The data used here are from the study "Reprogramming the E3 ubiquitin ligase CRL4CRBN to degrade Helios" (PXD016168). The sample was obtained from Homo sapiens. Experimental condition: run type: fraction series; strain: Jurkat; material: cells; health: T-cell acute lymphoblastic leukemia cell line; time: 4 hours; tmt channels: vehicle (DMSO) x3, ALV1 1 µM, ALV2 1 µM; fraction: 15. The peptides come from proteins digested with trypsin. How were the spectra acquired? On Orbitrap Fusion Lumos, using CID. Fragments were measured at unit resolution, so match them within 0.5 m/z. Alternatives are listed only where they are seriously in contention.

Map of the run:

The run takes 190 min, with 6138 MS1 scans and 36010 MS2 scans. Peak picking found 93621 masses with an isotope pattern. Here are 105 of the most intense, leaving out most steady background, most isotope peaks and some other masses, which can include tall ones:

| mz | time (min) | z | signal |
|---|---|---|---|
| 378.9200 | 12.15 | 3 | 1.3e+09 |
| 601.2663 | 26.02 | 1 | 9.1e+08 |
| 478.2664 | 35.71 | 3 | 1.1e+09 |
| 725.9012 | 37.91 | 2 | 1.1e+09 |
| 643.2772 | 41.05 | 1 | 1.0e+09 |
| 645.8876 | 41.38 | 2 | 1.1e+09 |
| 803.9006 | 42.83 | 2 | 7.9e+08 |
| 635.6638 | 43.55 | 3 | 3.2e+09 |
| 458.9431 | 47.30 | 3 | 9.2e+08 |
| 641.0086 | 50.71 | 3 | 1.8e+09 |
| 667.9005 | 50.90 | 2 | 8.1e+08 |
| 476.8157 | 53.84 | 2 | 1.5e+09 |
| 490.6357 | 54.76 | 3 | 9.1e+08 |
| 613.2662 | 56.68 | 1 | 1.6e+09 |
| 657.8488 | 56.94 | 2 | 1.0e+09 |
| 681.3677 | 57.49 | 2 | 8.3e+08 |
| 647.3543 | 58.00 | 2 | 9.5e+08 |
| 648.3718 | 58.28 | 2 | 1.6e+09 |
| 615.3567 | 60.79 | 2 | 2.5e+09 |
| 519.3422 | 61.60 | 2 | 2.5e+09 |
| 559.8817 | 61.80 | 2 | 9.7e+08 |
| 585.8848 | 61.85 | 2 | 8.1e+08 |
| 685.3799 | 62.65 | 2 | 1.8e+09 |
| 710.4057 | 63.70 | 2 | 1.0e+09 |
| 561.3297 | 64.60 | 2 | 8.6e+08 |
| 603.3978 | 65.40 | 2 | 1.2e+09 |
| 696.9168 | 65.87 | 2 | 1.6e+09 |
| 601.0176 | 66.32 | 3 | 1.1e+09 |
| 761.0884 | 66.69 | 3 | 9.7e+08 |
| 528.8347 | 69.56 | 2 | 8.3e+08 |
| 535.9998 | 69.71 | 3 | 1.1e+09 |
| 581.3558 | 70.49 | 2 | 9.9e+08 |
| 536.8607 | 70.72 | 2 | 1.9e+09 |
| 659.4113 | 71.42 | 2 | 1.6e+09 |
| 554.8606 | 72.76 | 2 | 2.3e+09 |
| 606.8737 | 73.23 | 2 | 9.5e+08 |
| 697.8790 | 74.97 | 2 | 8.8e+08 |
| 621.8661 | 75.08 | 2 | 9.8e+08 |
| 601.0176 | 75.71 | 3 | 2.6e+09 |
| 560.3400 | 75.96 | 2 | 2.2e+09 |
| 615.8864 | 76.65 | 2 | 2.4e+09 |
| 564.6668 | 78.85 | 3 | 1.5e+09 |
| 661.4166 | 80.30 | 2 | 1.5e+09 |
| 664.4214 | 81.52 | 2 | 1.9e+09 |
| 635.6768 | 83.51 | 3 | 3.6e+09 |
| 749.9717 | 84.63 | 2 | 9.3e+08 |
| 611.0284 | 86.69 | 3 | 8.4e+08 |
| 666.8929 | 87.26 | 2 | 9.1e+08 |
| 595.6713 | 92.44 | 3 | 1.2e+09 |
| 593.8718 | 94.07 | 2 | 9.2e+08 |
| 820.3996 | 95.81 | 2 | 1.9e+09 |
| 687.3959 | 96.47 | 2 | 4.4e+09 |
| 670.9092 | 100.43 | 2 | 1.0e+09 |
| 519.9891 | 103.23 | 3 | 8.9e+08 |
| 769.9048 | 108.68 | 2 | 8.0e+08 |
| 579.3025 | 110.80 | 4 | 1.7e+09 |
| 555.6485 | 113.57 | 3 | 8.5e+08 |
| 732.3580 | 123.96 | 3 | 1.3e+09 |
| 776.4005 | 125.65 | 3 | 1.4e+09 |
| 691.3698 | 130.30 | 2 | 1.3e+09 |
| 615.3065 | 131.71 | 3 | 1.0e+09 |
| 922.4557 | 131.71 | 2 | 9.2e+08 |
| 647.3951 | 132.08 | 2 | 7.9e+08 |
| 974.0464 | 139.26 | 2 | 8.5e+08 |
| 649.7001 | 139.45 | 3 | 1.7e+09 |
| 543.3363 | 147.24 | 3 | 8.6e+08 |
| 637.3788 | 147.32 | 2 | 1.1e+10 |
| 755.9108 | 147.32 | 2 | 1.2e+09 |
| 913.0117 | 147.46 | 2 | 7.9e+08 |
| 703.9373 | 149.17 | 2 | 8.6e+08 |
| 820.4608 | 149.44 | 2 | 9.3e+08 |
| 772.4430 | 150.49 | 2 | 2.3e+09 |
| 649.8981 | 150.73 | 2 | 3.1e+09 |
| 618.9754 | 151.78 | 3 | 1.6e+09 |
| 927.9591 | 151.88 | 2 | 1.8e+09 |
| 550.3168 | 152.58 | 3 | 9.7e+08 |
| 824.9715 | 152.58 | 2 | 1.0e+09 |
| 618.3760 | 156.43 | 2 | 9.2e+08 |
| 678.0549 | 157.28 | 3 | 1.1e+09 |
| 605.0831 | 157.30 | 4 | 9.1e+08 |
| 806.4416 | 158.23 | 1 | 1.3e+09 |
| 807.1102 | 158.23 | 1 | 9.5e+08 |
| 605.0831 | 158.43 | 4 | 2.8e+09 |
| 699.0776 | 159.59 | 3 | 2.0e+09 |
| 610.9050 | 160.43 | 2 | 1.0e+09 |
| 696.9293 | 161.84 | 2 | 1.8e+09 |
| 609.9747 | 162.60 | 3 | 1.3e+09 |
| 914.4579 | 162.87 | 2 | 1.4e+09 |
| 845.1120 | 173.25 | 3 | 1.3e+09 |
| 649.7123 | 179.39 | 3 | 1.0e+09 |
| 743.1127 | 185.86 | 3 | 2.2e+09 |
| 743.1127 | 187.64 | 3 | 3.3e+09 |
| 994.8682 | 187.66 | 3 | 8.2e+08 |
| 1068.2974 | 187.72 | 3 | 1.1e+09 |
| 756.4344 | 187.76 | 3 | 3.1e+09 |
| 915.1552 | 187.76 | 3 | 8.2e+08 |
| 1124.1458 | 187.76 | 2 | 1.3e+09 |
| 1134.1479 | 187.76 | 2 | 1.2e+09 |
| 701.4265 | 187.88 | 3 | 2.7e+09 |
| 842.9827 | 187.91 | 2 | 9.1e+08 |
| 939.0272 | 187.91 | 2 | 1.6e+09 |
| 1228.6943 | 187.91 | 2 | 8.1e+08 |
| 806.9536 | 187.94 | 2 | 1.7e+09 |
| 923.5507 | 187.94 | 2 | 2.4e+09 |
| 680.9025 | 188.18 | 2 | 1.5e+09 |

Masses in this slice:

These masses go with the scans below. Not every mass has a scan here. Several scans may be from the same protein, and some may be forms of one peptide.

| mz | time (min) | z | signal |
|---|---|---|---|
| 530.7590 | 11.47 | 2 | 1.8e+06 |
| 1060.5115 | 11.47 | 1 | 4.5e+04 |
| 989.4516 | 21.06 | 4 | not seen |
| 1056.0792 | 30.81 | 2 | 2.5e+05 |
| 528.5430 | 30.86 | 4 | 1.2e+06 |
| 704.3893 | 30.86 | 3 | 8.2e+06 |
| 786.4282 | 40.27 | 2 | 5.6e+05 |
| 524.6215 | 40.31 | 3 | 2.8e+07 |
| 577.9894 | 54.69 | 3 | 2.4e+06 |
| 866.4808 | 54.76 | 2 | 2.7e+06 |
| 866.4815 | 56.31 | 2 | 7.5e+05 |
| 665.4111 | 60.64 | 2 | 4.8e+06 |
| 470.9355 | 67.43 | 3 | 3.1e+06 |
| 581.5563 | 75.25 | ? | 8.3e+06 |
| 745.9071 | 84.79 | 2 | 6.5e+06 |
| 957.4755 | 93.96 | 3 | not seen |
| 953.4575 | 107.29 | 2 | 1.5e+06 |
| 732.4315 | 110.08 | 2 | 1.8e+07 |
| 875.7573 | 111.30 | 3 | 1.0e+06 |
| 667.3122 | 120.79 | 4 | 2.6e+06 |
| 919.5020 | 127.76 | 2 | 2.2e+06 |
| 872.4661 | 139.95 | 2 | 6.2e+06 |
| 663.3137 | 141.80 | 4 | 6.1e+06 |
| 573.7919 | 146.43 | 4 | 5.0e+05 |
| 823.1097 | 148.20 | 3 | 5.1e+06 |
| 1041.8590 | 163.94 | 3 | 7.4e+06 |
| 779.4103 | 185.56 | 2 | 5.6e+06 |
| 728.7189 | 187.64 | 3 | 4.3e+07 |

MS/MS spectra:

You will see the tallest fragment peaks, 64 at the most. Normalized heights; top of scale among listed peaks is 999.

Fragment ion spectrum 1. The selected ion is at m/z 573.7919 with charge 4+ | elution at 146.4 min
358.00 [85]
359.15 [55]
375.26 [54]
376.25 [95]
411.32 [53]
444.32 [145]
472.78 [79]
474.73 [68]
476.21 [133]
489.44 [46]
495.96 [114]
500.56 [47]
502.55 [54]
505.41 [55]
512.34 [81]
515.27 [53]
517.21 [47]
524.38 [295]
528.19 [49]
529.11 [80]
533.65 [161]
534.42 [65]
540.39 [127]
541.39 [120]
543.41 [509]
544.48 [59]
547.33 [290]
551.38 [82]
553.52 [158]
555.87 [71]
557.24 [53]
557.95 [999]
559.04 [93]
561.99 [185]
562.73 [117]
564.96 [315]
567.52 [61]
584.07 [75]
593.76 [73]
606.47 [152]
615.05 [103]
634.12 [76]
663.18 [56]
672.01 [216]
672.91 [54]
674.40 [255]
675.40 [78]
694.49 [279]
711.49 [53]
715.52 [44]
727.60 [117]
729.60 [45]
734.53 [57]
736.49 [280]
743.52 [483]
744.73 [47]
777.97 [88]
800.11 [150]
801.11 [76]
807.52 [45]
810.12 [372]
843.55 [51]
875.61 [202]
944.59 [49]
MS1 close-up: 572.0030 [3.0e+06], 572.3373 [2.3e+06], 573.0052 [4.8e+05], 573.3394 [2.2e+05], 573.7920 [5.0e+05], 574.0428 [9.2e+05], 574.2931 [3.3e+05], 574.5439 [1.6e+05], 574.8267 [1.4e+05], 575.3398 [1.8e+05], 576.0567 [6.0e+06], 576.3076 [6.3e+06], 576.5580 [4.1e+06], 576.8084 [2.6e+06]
Peaks accounted for: 375.26: y3 | 444.32: b2 | 472.78: y8++ | 476.21: y4 | 543.41: b3 | 544.48: b3 13C | 547.33: y5 | 615.05: y10++ | 672.01: y11++ | 674.40: b4 | 675.40: b4 13C | 694.49: y6 | 727.60: y12-H2O++ | 736.49: y12++ | 743.52: b10++ | 800.11: b11++ | 807.52: y7 | 810.12: y13++ | 875.61: y14++ | 944.59: y8
Leading candidate: [TMT6plex]-DVVMM[Oxidation]ENFHHIFATLSR 0.90; alternatively [TMT6plex]-DVVM[Oxidation]MENFHHIFATLSR 0.05

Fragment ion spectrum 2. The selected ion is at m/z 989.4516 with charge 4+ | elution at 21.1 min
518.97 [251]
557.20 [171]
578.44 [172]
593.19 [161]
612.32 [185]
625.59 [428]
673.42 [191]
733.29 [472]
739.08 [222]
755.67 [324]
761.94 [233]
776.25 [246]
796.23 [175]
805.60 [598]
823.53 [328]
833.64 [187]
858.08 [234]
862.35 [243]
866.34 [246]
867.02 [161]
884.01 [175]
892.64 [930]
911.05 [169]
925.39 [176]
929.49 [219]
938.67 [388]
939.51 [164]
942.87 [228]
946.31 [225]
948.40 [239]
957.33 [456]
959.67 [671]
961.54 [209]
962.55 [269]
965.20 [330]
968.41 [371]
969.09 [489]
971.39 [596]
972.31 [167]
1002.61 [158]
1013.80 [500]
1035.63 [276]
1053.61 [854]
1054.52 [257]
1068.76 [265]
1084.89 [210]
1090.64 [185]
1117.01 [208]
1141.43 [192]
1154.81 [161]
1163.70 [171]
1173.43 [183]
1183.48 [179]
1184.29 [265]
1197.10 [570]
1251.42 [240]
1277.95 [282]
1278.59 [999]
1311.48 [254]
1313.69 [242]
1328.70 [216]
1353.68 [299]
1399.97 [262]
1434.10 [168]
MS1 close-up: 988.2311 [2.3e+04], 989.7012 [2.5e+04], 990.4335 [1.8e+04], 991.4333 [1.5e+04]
Peaks accounted for: none
Leading candidate: unidentified

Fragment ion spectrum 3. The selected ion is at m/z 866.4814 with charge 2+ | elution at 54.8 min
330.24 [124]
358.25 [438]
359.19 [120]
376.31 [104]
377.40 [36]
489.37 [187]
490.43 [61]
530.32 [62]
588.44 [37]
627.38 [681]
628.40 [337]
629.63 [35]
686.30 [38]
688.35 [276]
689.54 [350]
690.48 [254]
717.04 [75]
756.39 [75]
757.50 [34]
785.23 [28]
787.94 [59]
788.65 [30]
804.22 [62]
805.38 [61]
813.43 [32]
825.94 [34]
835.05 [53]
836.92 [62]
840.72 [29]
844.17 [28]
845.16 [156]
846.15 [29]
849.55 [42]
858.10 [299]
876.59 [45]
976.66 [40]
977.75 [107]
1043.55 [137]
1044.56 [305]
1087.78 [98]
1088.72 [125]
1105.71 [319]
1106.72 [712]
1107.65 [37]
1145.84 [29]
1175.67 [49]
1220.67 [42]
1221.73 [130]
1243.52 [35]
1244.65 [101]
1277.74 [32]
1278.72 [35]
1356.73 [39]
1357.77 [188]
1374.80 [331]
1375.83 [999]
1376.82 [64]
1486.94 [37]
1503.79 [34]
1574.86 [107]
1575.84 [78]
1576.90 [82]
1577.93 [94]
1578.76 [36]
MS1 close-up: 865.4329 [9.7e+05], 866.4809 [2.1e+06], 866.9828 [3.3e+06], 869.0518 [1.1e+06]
Peaks accounted for: 330.24: a1 | 358.25: b1 | 359.19: b1 13C | 376.31: y1 | 377.40: y1 13C | 489.37: y2 | 490.43: y2 13C | 588.44: y3 | 627.38: b4 | 628.40: b4 13C | 688.35: y11++ | 689.54: y4 | 756.39: b5 | 757.50: b5 13C | 976.66: y7 | 1043.55: b8 | 1088.72: y8-NH3 | 1105.71: y8 | 1220.67: y9 | 1243.52: b10 | 1277.74: y10 | 1357.77: y11-NH3 | 1374.80: y11
Leading candidate: [TMT6plex]-QPGN[Deamidated]ETADTVLK[TMT6plex] 0.99

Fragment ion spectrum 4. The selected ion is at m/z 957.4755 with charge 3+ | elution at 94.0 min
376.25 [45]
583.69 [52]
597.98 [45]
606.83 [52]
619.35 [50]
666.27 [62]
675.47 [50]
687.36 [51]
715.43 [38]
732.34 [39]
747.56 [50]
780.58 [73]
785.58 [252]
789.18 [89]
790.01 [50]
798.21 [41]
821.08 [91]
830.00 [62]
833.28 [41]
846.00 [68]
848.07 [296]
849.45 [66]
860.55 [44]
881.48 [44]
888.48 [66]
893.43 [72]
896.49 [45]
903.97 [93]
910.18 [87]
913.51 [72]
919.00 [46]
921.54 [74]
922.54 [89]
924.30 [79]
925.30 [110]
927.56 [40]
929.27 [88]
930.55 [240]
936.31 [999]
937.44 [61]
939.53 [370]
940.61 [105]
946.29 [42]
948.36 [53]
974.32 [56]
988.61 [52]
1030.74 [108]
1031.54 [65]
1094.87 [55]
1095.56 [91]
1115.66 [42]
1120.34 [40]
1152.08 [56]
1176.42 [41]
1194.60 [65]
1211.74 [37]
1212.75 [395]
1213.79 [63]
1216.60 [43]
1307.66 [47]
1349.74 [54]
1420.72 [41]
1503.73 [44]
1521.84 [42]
Peaks accounted for: 376.25: y1 | 780.58: y5 | 821.08: b14-H2O++ | 881.48: y6 | 946.29: y15++ | 1095.56: b9 | 1115.66: y8 | 1194.60: b10 | 1212.75: y9 | 1213.79: y9 13C | 1307.66: b11 | 1349.74: y10 | 1420.72: b12 | 1521.84: b13
Leading candidate: [TMT6plex]-GAESSGDM[Oxidation]DVLLTHPSFTSESTK[TMT6plex] 0.99

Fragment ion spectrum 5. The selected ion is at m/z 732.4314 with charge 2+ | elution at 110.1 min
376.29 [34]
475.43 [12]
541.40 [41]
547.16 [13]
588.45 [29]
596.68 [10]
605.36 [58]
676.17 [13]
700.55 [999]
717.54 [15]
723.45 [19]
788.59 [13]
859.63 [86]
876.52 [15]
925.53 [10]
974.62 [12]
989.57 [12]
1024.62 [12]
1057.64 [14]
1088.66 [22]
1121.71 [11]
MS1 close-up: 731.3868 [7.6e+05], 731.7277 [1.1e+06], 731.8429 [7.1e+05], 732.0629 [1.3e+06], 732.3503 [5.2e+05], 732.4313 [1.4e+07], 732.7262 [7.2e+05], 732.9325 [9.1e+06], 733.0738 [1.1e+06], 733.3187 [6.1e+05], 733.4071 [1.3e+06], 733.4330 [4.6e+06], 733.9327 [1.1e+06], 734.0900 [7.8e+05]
Peaks accounted for: 376.29: y1 | 475.43: y2 | 588.45: y3 | 605.36: b3 | 700.55: y4-NH3 | 859.63: y6 | 876.52: b6 | 989.57: b7 | 1088.66: b8
Leading candidate: [TMT6plex]-LM[Oxidation]DAAELVK[TMT6plex] 0.99

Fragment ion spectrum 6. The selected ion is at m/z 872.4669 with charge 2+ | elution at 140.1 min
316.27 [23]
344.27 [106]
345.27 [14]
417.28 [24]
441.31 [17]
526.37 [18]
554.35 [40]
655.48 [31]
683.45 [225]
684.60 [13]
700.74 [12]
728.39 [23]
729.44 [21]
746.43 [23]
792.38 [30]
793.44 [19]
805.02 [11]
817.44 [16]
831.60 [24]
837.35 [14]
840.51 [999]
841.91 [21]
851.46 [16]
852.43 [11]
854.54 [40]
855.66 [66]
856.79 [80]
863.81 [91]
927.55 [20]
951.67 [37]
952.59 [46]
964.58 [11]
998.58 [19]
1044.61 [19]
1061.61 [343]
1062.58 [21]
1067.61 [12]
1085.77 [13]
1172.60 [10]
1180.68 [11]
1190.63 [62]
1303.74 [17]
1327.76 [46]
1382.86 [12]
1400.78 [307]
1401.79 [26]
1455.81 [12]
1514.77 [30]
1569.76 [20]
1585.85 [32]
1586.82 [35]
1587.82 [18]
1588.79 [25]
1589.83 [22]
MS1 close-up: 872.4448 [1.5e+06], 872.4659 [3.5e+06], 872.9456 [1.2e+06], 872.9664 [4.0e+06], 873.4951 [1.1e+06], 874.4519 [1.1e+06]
Peaks accounted for: 316.27: a1 | 344.27: b1 | 417.28: y3 | 441.31: b2 | 526.37: a3 | 554.35: b3 | 655.48: a4 | 683.45: b4 | 684.60: b4 13C | 728.39: y6-H2O | 746.43: y6 | 863.81: p-H2O++ | 927.55: b6 | 998.58: b7 | 1061.61: y9 | 1062.58: y9 13C | 1067.61: b8-H2O | 1172.60: y10-H2O | 1180.68: b9-H2O | 1190.63: y10 | 1327.76: b10 | 1400.78: y12 | 1401.79: y12 13C | 1455.81: b11
Leading candidate: [TMT6plex]-NPLEPFASLEQNR 0.99

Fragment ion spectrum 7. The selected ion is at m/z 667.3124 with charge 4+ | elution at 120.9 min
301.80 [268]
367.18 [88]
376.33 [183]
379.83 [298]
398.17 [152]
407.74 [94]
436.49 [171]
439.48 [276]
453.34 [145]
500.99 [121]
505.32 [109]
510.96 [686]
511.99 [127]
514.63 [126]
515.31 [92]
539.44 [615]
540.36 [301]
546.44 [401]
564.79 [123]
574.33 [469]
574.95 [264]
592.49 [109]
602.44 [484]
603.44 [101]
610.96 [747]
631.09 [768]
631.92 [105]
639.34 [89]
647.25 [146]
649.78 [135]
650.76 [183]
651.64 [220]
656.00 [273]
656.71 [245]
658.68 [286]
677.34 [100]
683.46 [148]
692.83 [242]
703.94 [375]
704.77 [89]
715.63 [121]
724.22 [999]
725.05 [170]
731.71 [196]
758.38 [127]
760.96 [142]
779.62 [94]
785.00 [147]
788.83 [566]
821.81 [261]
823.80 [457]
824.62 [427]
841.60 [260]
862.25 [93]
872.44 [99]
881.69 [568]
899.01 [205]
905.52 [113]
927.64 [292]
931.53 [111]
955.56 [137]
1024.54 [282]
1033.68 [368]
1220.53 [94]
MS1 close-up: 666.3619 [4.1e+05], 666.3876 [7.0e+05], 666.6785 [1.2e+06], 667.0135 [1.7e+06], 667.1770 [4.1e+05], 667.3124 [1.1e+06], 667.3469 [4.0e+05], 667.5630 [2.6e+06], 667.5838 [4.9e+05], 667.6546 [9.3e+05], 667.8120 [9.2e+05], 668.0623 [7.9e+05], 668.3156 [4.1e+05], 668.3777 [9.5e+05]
Peaks accounted for: 367.18: b1 | 376.33: y1 | 436.49: y5++ | 453.34: b5++ | 500.99: y6++ | 505.32: y2 | 510.96: b6++ | 546.44: b7++ | 574.33: y7++ | 610.96: b8++ | 631.09: y8++ | 703.94: b9++ | 724.22: y9++ | 758.38: b4 | 788.83: y10++ | 823.80: y11++ | 881.69: y12++ | 905.52: b5 | 1220.53: b8
Leading candidate: [TMT6plex]-HEM[Oxidation]DFDAEWLFENHDEK[TMT6plex] 0.99

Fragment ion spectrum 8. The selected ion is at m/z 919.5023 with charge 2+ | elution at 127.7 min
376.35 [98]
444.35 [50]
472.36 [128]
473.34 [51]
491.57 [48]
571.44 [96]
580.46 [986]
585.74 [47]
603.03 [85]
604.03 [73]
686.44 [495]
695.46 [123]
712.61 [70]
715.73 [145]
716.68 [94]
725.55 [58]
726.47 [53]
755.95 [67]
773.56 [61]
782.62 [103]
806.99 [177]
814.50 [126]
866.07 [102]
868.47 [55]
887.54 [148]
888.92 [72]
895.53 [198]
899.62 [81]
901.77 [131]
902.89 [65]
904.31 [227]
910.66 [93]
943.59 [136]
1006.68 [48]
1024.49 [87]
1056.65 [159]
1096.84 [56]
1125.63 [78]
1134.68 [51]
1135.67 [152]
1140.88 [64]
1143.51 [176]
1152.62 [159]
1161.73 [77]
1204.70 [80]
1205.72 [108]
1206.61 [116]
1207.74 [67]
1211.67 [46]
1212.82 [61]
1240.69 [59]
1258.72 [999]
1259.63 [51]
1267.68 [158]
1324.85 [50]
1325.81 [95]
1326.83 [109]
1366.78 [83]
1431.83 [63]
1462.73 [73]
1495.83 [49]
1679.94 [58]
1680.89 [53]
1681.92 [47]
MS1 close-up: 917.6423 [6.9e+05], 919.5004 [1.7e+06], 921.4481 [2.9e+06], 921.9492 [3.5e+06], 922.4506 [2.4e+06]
Peaks accounted for: 376.35: y1 | 444.35: a2 | 472.36: b2 | 473.34: b2 13C | 571.44: b3 | 580.46: y3 | 686.44: b4 | 695.46: y4 | 782.62: y5 | 814.50: b5 | 895.53: y6 | 910.66: p-H2O++ | 943.59: b6 | 1006.68: y7-H2O | 1024.49: y7 | 1056.65: b7 | 1125.63: b8-H2O | 1134.68: y8-H2O | 1135.67: y8-NH3 | 1152.62: y8 | 1240.69: b9-H2O | 1258.72: b9 | 1259.63: b9 13C | 1267.68: y9 | 1366.78: y10 | 1462.73: b11 | 1495.83: y11
Leading candidate: [TMT6plex]-LEVDQELSN[Deamidated]GFK[TMT6plex] 0.99

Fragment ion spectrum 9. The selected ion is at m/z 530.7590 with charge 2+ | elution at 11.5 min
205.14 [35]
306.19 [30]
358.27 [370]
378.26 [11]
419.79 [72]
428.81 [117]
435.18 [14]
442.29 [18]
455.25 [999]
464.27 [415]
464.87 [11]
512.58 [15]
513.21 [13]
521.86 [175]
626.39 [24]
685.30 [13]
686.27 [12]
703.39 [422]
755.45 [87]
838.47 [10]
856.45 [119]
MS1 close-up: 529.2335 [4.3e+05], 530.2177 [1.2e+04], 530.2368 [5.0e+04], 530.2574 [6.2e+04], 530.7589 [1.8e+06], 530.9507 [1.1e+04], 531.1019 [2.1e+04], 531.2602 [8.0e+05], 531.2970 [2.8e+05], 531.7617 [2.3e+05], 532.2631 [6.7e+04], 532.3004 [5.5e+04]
Peaks accounted for: 205.14: y2 | 306.19: y3 | 358.27: b1 | 455.25: b2 | 521.86: p-H2O++ | 626.39: b4 | 685.30: y7-H2O | 703.39: y7 | 755.45: b5 | 838.47: b6-H2O | 856.45: b6
Leading candidate: [TMT6plex]-QPGNETAD 0.99

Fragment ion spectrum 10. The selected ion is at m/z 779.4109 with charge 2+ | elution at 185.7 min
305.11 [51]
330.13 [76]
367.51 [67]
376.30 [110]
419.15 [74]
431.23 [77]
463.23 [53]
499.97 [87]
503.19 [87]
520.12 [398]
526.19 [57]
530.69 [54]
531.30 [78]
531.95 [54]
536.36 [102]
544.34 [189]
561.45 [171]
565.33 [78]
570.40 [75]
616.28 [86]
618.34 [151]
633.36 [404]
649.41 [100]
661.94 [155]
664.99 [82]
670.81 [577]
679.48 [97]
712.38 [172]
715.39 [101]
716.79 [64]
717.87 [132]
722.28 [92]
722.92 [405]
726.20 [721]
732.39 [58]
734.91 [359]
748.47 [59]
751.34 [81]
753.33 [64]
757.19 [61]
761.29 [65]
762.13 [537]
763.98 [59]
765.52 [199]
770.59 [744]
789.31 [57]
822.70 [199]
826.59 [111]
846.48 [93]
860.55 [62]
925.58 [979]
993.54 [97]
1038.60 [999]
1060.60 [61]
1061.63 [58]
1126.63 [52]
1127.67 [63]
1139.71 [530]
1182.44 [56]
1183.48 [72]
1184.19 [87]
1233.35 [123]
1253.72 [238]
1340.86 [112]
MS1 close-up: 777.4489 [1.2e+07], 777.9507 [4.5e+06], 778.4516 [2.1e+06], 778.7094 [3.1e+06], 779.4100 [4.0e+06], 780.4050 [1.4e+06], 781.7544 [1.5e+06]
Peaks accounted for: 305.11: y3 | 419.15: y4 | 503.19: y5-NH3 | 520.12: y5 | 565.33: b3 | 616.28: y6-NH3 | 633.36: y6 | 712.38: b4 | 715.39: y7-NH3 | 732.39: y7 | 770.59: p-H2O++ | 826.59: b5 | 846.48: y8 | 925.58: b6 | 993.54: y9 | 1038.60: b7 | 1139.71: b8 | 1253.72: b9 | 1340.86: b10
Leading candidate: [TMT6plex]-STFFNVLTNSQA 0.99

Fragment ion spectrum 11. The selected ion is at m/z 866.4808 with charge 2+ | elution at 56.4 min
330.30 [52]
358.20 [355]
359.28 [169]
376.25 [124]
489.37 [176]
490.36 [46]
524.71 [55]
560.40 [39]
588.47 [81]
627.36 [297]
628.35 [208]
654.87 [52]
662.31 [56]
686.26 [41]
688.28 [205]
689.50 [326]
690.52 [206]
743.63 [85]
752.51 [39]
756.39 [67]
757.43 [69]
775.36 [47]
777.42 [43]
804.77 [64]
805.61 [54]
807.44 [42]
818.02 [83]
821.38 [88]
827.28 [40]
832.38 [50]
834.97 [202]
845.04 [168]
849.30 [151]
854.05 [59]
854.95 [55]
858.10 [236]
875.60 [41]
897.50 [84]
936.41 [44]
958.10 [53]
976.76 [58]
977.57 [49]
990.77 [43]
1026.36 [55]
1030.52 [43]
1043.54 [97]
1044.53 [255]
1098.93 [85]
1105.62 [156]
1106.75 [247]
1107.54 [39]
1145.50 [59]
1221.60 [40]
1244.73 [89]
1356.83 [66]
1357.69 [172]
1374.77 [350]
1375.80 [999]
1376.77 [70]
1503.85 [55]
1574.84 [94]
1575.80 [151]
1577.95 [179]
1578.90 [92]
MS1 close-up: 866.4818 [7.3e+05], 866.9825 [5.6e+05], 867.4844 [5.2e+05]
Same precursor as scan 3, but 2 min later. Recurring here: scan 3's b5, b8, y1, y2, y3, y4, y8 and y11.
Peaks accounted for: 330.30: a1 | 358.20: b1 | 376.25: y1 | 489.37: y2 | 490.36: y2 13C | 588.47: y3 | 627.36: b4 | 689.50: y4 | 756.39: b5 | 875.60: y6 | 1043.54: b8 | 1105.62: y8 | 1357.69: y11-NH3 | 1374.77: y11
Leading candidate: [TMT6plex]-QPGN[Deamidated]ETADTVLK[TMT6plex] 0.95

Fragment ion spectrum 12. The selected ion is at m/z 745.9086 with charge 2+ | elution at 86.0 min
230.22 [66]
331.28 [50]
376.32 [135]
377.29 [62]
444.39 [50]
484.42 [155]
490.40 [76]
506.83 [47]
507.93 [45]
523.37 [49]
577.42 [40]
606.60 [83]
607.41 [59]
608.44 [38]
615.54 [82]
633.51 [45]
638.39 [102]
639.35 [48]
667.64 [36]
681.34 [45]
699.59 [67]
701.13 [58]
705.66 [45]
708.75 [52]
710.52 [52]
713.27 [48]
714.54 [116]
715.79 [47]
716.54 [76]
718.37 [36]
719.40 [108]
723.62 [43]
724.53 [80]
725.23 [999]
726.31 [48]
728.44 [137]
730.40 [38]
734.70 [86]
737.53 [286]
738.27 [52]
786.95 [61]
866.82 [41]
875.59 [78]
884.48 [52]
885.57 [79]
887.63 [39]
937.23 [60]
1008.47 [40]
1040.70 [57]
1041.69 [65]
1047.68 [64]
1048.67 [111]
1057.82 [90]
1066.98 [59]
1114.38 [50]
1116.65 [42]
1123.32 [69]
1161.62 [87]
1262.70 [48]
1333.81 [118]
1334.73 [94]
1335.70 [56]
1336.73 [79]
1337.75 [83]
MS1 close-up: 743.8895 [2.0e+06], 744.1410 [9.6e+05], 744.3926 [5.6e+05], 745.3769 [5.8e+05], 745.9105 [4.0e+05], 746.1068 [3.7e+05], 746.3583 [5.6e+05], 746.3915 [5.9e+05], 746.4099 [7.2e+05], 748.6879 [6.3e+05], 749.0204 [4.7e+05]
Peaks accounted for: 331.28: b1 | 376.32: y1 | 444.39: b2 | 490.40: y2 | 577.42: y3 | 724.53: y4 | 884.48: y5 | 1047.68: y6
Leading candidate: [TMT6plex]-TLYC[Carbamidomethyl]FSNK[TMT6plex] 0.90

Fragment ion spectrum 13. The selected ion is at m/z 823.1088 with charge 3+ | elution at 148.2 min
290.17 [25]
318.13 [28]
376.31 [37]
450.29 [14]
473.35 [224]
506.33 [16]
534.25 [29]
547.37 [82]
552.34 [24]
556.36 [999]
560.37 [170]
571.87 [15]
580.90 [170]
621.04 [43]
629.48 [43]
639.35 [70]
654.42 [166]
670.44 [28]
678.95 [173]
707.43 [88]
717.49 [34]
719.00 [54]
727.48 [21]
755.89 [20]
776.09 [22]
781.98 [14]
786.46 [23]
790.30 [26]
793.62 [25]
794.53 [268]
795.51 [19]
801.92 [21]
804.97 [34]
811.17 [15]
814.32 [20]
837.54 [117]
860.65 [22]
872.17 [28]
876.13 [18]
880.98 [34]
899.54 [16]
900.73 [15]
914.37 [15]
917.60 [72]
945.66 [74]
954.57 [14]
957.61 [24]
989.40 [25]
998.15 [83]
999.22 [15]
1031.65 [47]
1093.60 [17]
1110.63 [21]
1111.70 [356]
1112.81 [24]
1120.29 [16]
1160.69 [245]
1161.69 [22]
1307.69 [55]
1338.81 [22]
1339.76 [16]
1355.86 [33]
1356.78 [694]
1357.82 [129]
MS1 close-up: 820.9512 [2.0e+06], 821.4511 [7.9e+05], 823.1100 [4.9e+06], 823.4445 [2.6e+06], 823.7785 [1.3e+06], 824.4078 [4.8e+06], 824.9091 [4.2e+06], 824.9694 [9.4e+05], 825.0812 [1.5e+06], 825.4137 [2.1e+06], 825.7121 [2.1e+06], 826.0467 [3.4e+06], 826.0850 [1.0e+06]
Peaks accounted for: 376.31: y1 | 473.35: y2 | 556.36: y8++ | 560.37: y3 | 580.90: b9++ | 629.48: b10++ | 654.42: y10++ | 678.95: b11++ | 707.43: y4 | 717.49: b5 | 727.48: b12++ | 776.09: y12++ | 786.46: b6-H2O | 794.53: y5 | 795.51: y5 13C | 837.54: b14++ | 872.17: b15-H2O++ | 880.98: b15++ | 917.60: b7 | 945.66: b16-H2O++ | 957.61: y6 | 998.15: b17++ | 1031.65: b8 | 1111.70: y8 | 1112.81: y8 13C | 1160.69: b9 | 1161.69: b9 13C | 1307.69: y10 | 1338.81: b11-H2O | 1356.78: b11 | 1357.82: b11 13C
Leading candidate: [TMT6plex]-LSGTESLNEPVPGYSFSPK[TMT6plex] 0.99

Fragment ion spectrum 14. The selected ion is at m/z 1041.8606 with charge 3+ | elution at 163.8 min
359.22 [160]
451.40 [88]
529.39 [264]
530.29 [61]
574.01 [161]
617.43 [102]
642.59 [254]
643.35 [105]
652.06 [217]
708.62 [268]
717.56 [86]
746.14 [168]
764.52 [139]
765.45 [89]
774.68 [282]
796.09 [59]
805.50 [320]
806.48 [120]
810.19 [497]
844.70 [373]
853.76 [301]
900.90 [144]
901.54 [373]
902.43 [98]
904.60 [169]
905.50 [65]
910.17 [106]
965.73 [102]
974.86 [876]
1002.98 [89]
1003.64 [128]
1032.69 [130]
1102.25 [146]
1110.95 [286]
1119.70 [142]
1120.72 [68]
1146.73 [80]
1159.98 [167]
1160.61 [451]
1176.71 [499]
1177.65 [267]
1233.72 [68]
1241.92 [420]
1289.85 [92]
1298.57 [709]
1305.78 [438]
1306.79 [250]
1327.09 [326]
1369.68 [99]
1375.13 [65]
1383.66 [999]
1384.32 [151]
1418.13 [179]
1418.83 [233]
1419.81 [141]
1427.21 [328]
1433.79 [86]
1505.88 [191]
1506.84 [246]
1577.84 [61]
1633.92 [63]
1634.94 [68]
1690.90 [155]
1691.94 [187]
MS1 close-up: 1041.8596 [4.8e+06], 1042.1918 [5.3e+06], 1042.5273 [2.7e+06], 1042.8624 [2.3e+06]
Peaks accounted for: 359.22: y3 or b1 | 451.40: b5++ | 529.39: y5 | 530.29: y5 13C | 574.01: b7++ | 617.43: b3-H2O or b8++ | 642.59: y6 | 717.56: b10++ | 746.14: b11++ | 764.52: b4 | 765.45: b4 13C | 774.68: b12++ | 805.50: y7 | 806.48: y7 13C | 810.19: b13++ | 844.70: b14-H2O++ | 853.76: b14++ | 901.54: b5 | 902.43: b5 13C | 904.60: y8 | 905.50: y8 13C | 910.17: b15++ | 965.73: b16-H2O++ | 974.86: b16++ | 1002.98: b17++ | 1032.69: y9 | 1110.95: b19++ | 1119.70: y10 | 1120.72: y10 13C | 1146.73: b7 | 1159.98: b20++ | 1176.71: y11 | 1177.65: y11 13C | 1233.72: b8 | 1241.92: b21++ | 1298.57: b22++ | 1305.78: y12 | 1306.79: y12 13C | 1327.09: y25++ or b23++ | 1383.66: y26++ or b24++ | 1418.83: y13 | 1419.81: y13 13C | 1433.79: b10 | 1505.88: y14 | 1633.92: y16 | 1634.94: y16 13C | 1690.90: y17 | 1691.94: y17 13C
Leading candidate: [TMT6plex]-ELYEHMNSSLGGASLEGSQVYLGLSPR 0.99

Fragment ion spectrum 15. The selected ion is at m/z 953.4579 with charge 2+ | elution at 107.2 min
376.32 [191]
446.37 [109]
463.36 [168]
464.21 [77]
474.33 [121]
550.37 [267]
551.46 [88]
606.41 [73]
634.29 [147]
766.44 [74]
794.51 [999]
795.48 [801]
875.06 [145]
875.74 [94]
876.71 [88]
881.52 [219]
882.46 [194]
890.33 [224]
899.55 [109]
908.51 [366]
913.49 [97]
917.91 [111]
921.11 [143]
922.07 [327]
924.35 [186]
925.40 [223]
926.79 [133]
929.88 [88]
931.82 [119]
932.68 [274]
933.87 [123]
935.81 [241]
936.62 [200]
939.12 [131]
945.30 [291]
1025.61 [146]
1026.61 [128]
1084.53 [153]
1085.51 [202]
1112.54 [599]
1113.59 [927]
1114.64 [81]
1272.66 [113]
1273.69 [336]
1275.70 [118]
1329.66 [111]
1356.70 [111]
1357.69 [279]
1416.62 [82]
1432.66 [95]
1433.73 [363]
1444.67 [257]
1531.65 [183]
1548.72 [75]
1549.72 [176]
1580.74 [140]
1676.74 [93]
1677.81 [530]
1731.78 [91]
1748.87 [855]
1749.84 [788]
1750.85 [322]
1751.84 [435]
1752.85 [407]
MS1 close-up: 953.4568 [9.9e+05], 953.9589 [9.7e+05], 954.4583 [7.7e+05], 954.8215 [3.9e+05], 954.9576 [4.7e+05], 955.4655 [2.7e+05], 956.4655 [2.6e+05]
Peaks accounted for: 376.32: y1 | 446.37: a2 or y2-NH3 | 463.36: y2 | 474.33: b2 | 550.37: y3 | 551.46: y3 13C | 606.41: a3 | 634.29: b3 | 766.44: a4 | 794.51: y5 or b4 | 881.52: b5 | 1025.61: y7 | 1084.53: a7 | 1112.54: y8 or b7 | 1272.66: y9 | 1356.70: b9 | 1432.66: y10
Leading candidate: [TMT6plex]-PFC[Carbamidomethyl]C[Carbamidomethyl]SAC[Carbamidomethyl]PFSSK[TMT6plex] 0.99

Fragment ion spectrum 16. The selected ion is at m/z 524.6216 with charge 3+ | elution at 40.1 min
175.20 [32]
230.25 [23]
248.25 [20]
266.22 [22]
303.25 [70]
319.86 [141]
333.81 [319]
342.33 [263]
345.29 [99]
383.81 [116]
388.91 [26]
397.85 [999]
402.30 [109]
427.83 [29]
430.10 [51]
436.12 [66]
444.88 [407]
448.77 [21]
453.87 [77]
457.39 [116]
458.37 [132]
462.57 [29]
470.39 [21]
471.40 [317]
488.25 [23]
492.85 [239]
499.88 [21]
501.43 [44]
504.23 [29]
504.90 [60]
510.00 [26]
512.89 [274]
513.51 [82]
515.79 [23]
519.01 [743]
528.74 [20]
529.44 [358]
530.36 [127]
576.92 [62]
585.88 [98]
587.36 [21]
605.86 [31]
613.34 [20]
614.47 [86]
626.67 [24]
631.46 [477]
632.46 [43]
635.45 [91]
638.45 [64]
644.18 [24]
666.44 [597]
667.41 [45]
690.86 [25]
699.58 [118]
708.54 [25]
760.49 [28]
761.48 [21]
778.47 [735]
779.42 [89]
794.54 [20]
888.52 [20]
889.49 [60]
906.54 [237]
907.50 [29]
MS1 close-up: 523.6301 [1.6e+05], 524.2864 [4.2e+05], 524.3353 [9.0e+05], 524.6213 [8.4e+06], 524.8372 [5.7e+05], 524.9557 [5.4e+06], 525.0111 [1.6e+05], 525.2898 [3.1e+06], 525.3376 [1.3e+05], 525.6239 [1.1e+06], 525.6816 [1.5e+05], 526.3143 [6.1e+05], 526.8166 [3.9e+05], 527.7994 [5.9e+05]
Peaks accounted for: 175.20: y1 | 303.25: y2 | 333.81: b4++ | 345.29: b1 | 397.85: b5++ | 402.30: y3 | 444.88: y7-H2O++ | 453.87: y7++ | 458.37: b2 | 471.40: b6++ | 501.43: a3 | 512.89: b7-H2O++ | 519.01: p-H2O+++ | 529.44: b3 | 530.36: y4 | 585.88: b8++ | 614.47: y10++ | 631.46: y5 | 632.46: y5 13C | 635.45: b9++ | 638.45: a4 | 666.44: b4 | 667.41: b4 13C | 699.58: b10++ | 760.49: y6-H2O | 778.47: y6 | 779.42: y6 13C | 794.54: b5 | 888.52: y7-H2O | 889.49: y7-NH3 | 906.54: y7 | 907.50: y7 13C
Leading candidate: [TMT6plex]-DLAHQFTQVQR 0.99

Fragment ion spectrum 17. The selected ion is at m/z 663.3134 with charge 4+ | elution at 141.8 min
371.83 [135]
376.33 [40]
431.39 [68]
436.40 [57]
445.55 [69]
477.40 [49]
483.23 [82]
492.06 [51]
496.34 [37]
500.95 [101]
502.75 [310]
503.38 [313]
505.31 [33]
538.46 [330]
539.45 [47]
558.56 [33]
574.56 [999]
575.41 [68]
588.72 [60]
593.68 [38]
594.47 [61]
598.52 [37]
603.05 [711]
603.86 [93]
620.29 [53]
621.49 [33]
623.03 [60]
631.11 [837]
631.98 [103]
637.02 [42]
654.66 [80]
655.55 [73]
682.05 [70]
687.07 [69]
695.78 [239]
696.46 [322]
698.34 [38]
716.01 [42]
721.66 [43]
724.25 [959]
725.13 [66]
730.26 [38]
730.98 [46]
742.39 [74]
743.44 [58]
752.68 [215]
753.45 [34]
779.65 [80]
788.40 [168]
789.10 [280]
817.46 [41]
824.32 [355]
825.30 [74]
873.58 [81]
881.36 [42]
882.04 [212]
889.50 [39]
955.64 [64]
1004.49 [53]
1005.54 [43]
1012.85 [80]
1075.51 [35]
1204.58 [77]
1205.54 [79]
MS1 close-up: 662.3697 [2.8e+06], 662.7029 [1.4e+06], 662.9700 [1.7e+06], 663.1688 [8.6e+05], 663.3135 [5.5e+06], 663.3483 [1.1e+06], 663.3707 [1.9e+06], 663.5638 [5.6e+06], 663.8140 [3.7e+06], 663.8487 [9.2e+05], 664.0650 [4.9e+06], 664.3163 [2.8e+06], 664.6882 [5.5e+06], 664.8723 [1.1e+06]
Against scan 7, the neutral mass is about 16.00 Da lighter. Shared peaks include scan 7's y1, y2, y6++, y7++, y8++ and y10++. Shifted by that mass, divided by the ion's charge: scan 7's b4 to 742.39, b5 to 889.50, b6++ to 502.75, b7++ to 538.46, b8 to 1204.58.
Peaks accounted for: 371.83: b4++ | 376.33: y1 | 483.23: y9+++ | 496.34: b2 | 500.95: y6++ | 502.75: b6++ | 505.31: y2 | 538.46: b7++ | 574.56: y7++ | 603.05: b8++ | 620.29: y3 | 631.11: y8++ | 695.78: b9++ | 724.25: y9++ or b4-H2O | 742.39: b4 | 752.68: b10++ | 779.65: y10-H2O++ | 788.40: y10++ | 824.32: y11++ | 889.50: b5 | 1004.49: b6 | 1005.54: b6 13C | 1012.85: y14++ | 1075.51: b7 | 1204.58: b8
Leading candidate: [TMT6plex]-HEMDFDAEWLFENHDEK[TMT6plex] 0.99

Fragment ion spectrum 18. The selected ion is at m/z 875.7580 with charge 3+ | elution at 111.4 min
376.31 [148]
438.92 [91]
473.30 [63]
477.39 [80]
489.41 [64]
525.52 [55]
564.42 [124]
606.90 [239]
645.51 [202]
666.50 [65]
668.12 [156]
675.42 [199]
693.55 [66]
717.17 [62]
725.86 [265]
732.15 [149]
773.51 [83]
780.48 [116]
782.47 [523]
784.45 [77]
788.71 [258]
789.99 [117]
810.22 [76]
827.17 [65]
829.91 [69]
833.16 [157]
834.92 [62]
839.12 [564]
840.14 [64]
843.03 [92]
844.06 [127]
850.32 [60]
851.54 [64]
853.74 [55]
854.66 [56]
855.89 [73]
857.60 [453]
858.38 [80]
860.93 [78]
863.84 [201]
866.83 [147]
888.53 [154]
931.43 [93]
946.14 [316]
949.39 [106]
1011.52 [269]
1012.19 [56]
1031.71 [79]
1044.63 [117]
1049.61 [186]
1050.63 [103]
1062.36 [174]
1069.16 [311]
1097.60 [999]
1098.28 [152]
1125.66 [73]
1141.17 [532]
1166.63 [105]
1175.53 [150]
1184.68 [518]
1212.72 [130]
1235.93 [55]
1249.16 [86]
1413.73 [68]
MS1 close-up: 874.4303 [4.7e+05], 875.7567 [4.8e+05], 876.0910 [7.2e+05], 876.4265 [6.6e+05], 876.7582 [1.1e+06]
Against scan 4, the neutral mass is about 245.15 Da lighter. Recurring here: scan 4's y1, y5, y9 and y15++. Moved by the same mass: that scan's b9 to 850.32, b10 to 949.39, b11 to 1062.36, b12 to 1175.53.
Peaks accounted for: 376.31: y1 | 477.39: y2 | 489.41: b6 | 564.42: y3 | 606.90: y9++ | 675.42: y4-H2O or y10++ | 693.55: y4 | 725.86: y11++ | 732.15: y18+++ | 773.51: y12-H2O++ | 780.48: y5 | 782.47: y12++ | 829.91: y13-H2O++ | 839.12: y13++ | 850.32: b9 | 863.84: b17-H2O++ | 888.53: y14++ | 931.43: b10-H2O | 946.14: y15++ | 949.39: b10 | 1011.52: y16++ or y7-NH3 | 1031.71: b20++ | 1062.36: b11 | 1069.16: y17++ | 1097.60: y18++ | 1125.66: b22++ | 1141.17: y19++ | 1175.53: b12 | 1184.68: y20++ | 1212.72: y9 | 1249.16: y21++ | 1413.73: b14
Leading candidate: GAESSGDMDVLLTHPSFTSESTK[TMT6plex] 0.99

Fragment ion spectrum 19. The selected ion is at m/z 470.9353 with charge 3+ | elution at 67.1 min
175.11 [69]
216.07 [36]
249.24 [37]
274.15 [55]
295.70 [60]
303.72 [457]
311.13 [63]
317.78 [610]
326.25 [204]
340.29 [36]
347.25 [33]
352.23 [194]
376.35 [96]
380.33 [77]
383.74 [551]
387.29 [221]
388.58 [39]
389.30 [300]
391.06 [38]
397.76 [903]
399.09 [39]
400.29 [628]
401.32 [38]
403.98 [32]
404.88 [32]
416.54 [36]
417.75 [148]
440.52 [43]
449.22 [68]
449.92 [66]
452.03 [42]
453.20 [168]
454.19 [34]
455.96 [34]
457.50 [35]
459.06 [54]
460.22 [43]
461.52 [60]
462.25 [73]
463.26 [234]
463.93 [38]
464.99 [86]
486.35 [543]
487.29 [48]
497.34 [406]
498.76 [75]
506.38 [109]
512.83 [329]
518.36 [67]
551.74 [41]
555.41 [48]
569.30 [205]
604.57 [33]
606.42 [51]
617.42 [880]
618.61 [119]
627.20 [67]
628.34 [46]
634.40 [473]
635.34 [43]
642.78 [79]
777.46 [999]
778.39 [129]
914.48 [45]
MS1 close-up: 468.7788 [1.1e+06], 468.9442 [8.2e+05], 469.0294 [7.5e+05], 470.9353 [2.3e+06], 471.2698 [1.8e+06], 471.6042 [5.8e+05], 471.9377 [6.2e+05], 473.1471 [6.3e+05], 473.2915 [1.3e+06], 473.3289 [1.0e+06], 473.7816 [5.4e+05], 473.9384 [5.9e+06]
Peaks accounted for: 175.11: y1 | 274.15: y2 | 317.78: b4++ | 387.29: y3 | 389.30: y6++ | 397.76: b5++ | 400.29: b2 | 401.32: b2 13C | 463.26: b6++ | 464.99: p-H2O+++ | 486.35: y4 | 487.29: y4 13C | 497.34: b3 | 506.38: y8++ | 512.83: b7++ | 569.30: b8++ | 606.42: a4 | 617.42: y5 | 618.61: y5 13C | 634.40: b4 | 635.34: b4 13C | 777.46: y6 | 778.39: y6 13C | 914.48: y7
Leading candidate: [TMT6plex]-GLPHC[Carbamidomethyl]MVIVR 0.99

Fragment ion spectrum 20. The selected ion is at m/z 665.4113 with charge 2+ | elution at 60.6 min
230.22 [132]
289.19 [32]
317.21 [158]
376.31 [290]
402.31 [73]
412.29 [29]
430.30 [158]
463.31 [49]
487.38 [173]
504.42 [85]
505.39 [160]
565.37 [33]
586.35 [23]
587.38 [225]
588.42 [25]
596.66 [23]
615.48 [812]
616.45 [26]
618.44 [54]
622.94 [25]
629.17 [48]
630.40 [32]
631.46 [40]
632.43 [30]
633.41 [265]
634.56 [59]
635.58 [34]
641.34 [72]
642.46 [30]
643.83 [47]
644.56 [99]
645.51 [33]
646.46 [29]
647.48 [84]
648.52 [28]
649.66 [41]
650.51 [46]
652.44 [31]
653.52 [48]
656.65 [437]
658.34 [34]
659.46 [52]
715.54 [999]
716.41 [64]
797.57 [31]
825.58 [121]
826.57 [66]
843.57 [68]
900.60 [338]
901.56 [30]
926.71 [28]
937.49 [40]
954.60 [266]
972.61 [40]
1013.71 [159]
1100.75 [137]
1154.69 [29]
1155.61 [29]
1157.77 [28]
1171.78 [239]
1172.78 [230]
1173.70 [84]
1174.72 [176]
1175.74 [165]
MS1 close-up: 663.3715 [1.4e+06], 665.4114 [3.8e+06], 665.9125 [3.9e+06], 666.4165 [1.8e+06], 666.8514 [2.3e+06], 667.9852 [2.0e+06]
Peaks accounted for: 289.19: a1 | 317.21: b1 | 376.31: y1 | 402.31: a2 | 412.29: b2-H2O | 430.30: b2 | 487.38: b3 | 505.39: y2 | 587.38: a4 | 615.48: b4 | 616.45: b4 13C | 618.44: y3 | 656.65: p-H2O++ | 715.54: y4 | 716.41: y4 13C | 797.57: a6 | 825.58: b6 | 843.57: y5 | 900.60: y6 | 901.56: y6 13C | 937.49: b7-NH3 | 954.60: b7 | 1013.71: y7
Leading candidate: [TMT6plex]-SLGQPLEK[TMT6plex] 0.99

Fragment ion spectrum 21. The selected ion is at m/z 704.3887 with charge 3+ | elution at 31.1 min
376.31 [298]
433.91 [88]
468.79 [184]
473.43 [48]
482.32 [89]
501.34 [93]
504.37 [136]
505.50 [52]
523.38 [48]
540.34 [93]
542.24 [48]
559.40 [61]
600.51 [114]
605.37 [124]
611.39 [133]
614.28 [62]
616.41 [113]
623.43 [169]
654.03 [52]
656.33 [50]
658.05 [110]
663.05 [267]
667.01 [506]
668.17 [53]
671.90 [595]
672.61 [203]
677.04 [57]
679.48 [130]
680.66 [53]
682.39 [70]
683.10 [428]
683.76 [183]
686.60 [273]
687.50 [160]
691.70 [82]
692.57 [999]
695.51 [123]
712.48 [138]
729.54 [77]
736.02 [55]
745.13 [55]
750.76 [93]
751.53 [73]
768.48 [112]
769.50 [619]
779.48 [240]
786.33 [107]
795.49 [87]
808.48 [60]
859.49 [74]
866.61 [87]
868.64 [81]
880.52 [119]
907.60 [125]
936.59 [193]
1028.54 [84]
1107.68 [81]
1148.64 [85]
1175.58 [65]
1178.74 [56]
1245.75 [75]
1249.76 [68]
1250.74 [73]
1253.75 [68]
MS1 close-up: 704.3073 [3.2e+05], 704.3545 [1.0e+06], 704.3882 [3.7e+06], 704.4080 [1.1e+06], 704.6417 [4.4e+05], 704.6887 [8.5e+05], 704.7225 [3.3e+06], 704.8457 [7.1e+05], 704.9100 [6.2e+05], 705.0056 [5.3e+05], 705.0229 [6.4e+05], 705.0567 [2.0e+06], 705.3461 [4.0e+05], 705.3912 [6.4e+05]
Peaks accounted for: 376.31: y1 | 433.91: b8++ | 473.43: b9-H2O++ | 482.32: b9++ | 504.37: y2 | 505.50: y2 13C | 540.34: b4 | 559.40: b11++ | 605.37: y3 | 611.39: b5 | 616.41: b12++ | 623.43: y10++ | 658.05: b13-H2O++ | 663.05: y11-H2O++ | 667.01: b13++ | 671.90: y11++ | 692.57: y4 | 712.48: b6 | 769.50: b7 | 779.48: y5 | 786.33: y14++ | 795.49: b16-H2O++ | 859.49: b17-H2O++ | 866.61: b8 | 868.64: b17++ | 880.52: y6 | 1148.64: y9 | 1245.75: y10
Leading candidate: [TMT6plex]-PAAAATGPPPGNTSSTQK[TMT6plex] 0.99

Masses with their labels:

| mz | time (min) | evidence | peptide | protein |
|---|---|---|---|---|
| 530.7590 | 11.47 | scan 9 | [TMT6plex]-QPGNETAD | VBP1 |
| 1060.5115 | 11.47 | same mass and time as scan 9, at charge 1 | [TMT6plex]-QPGNETAD | VBP1 |
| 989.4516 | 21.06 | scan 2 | unlabelled | - |
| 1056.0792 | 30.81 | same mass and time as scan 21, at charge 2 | [TMT6plex]-PAAAATGPPPGNTSSTQK[TMT6plex] | ADNP |
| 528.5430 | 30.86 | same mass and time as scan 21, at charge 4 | [TMT6plex]-PAAAATGPPPGNTSSTQK[TMT6plex] | ADNP |
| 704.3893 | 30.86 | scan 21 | [TMT6plex]-PAAAATGPPPGNTSSTQK[TMT6plex] | ADNP |
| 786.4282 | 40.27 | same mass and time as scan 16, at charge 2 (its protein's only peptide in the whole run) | [TMT6plex]-DLAHQFTQVQR | CD38 (rests on one peptide) |
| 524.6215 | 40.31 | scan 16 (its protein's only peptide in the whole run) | [TMT6plex]-DLAHQFTQVQR | CD38 (rests on one peptide) |
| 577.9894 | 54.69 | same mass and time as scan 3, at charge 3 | [TMT6plex]-QPGN[Deamidated]ETADTVLK[TMT6plex] | VBP1 |
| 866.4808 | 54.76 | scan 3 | [TMT6plex]-QPGN[Deamidated]ETADTVLK[TMT6plex] | VBP1 |
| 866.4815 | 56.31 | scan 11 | [TMT6plex]-QPGN[Deamidated]ETADTVLK[TMT6plex] | VBP1 |
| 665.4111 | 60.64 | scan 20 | [TMT6plex]-SLGQPLEK[TMT6plex] | EXOC1 |
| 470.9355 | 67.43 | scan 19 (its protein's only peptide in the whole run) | [TMT6plex]-GLPHC[Carbamidomethyl]MVIVR | FBXL12 (rests on one peptide) |
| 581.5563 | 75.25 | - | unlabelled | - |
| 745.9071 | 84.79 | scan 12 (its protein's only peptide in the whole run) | [TMT6plex]-TLYC[Carbamidomethyl]FSNK[TMT6plex] | ZBTB10 (rests on one peptide) |
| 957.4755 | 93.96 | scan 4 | [TMT6plex]-GAESSGDM[Oxidation]DVLLTHPSFTSESTK[TMT6plex] | POLB |
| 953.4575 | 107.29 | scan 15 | [TMT6plex]-PFC[Carbamidomethyl]C[Carbamidomethyl]SAC[Carbamidomethyl]PFSSK[TMT6plex] | ADNP |
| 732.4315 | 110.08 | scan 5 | [TMT6plex]-LM[Oxidation]DAAELVK[TMT6plex] | CWF19L1 |
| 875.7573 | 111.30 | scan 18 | GAESSGDMDVLLTHPSFTSESTK[TMT6plex] | POLB |
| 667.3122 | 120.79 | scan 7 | [TMT6plex]-HEM[Oxidation]DFDAEWLFENHDEK[TMT6plex] | ADNP |
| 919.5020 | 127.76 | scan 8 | [TMT6plex]-LEVDQELSN[Deamidated]GFK[TMT6plex] | TOR1AIP1 |
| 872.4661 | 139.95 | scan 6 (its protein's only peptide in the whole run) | [TMT6plex]-NPLEPFASLEQNR | JADE1 (rests on one peptide) |
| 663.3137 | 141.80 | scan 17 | [TMT6plex]-HEMDFDAEWLFENHDEK[TMT6plex] | ADNP |
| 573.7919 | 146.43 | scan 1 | [TMT6plex]-DVVMM[Oxidation]ENFHHIFATLSR (site uncertain) | EXOC1 |
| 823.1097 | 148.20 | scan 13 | [TMT6plex]-LSGTESLNEPVPGYSFSPK[TMT6plex] | CWF19L1 |
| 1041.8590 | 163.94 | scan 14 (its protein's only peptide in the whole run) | [TMT6plex]-ELYEHMNSSLGGASLEGSQVYLGLSPR | AVL9 (rests on one peptide) |
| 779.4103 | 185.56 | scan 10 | [TMT6plex]-STFFNVLTNSQA | OLA1 |
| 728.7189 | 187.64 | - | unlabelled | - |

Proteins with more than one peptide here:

- Scans 1 and 20: 2 peptides of Exocyst complex component 1 (EXOC1, Q9NV70). These scans cover residues 726-742 and 770-777 of its 894 residues.
- Scans 3, 9 and 11: 2 peptides of Prefoldin subunit 3 (VBP1, P61758). These scans cover residues 40-51 of its 197 residues.
- Scans 5 and 13: 2 peptides of CWF19-like protein 1 (CWF19L1, Q69YN2). These scans cover residues 113-131 and 248-256 of its 538 residues.
- Scans 7, 15, 17 and 21: 3 peptides of Activity-dependent neuroprotector homeobox protein (ADNP, Q9H2P0). These scans cover residues 73-84, 428-445 and 836-852 of its 1102 residues.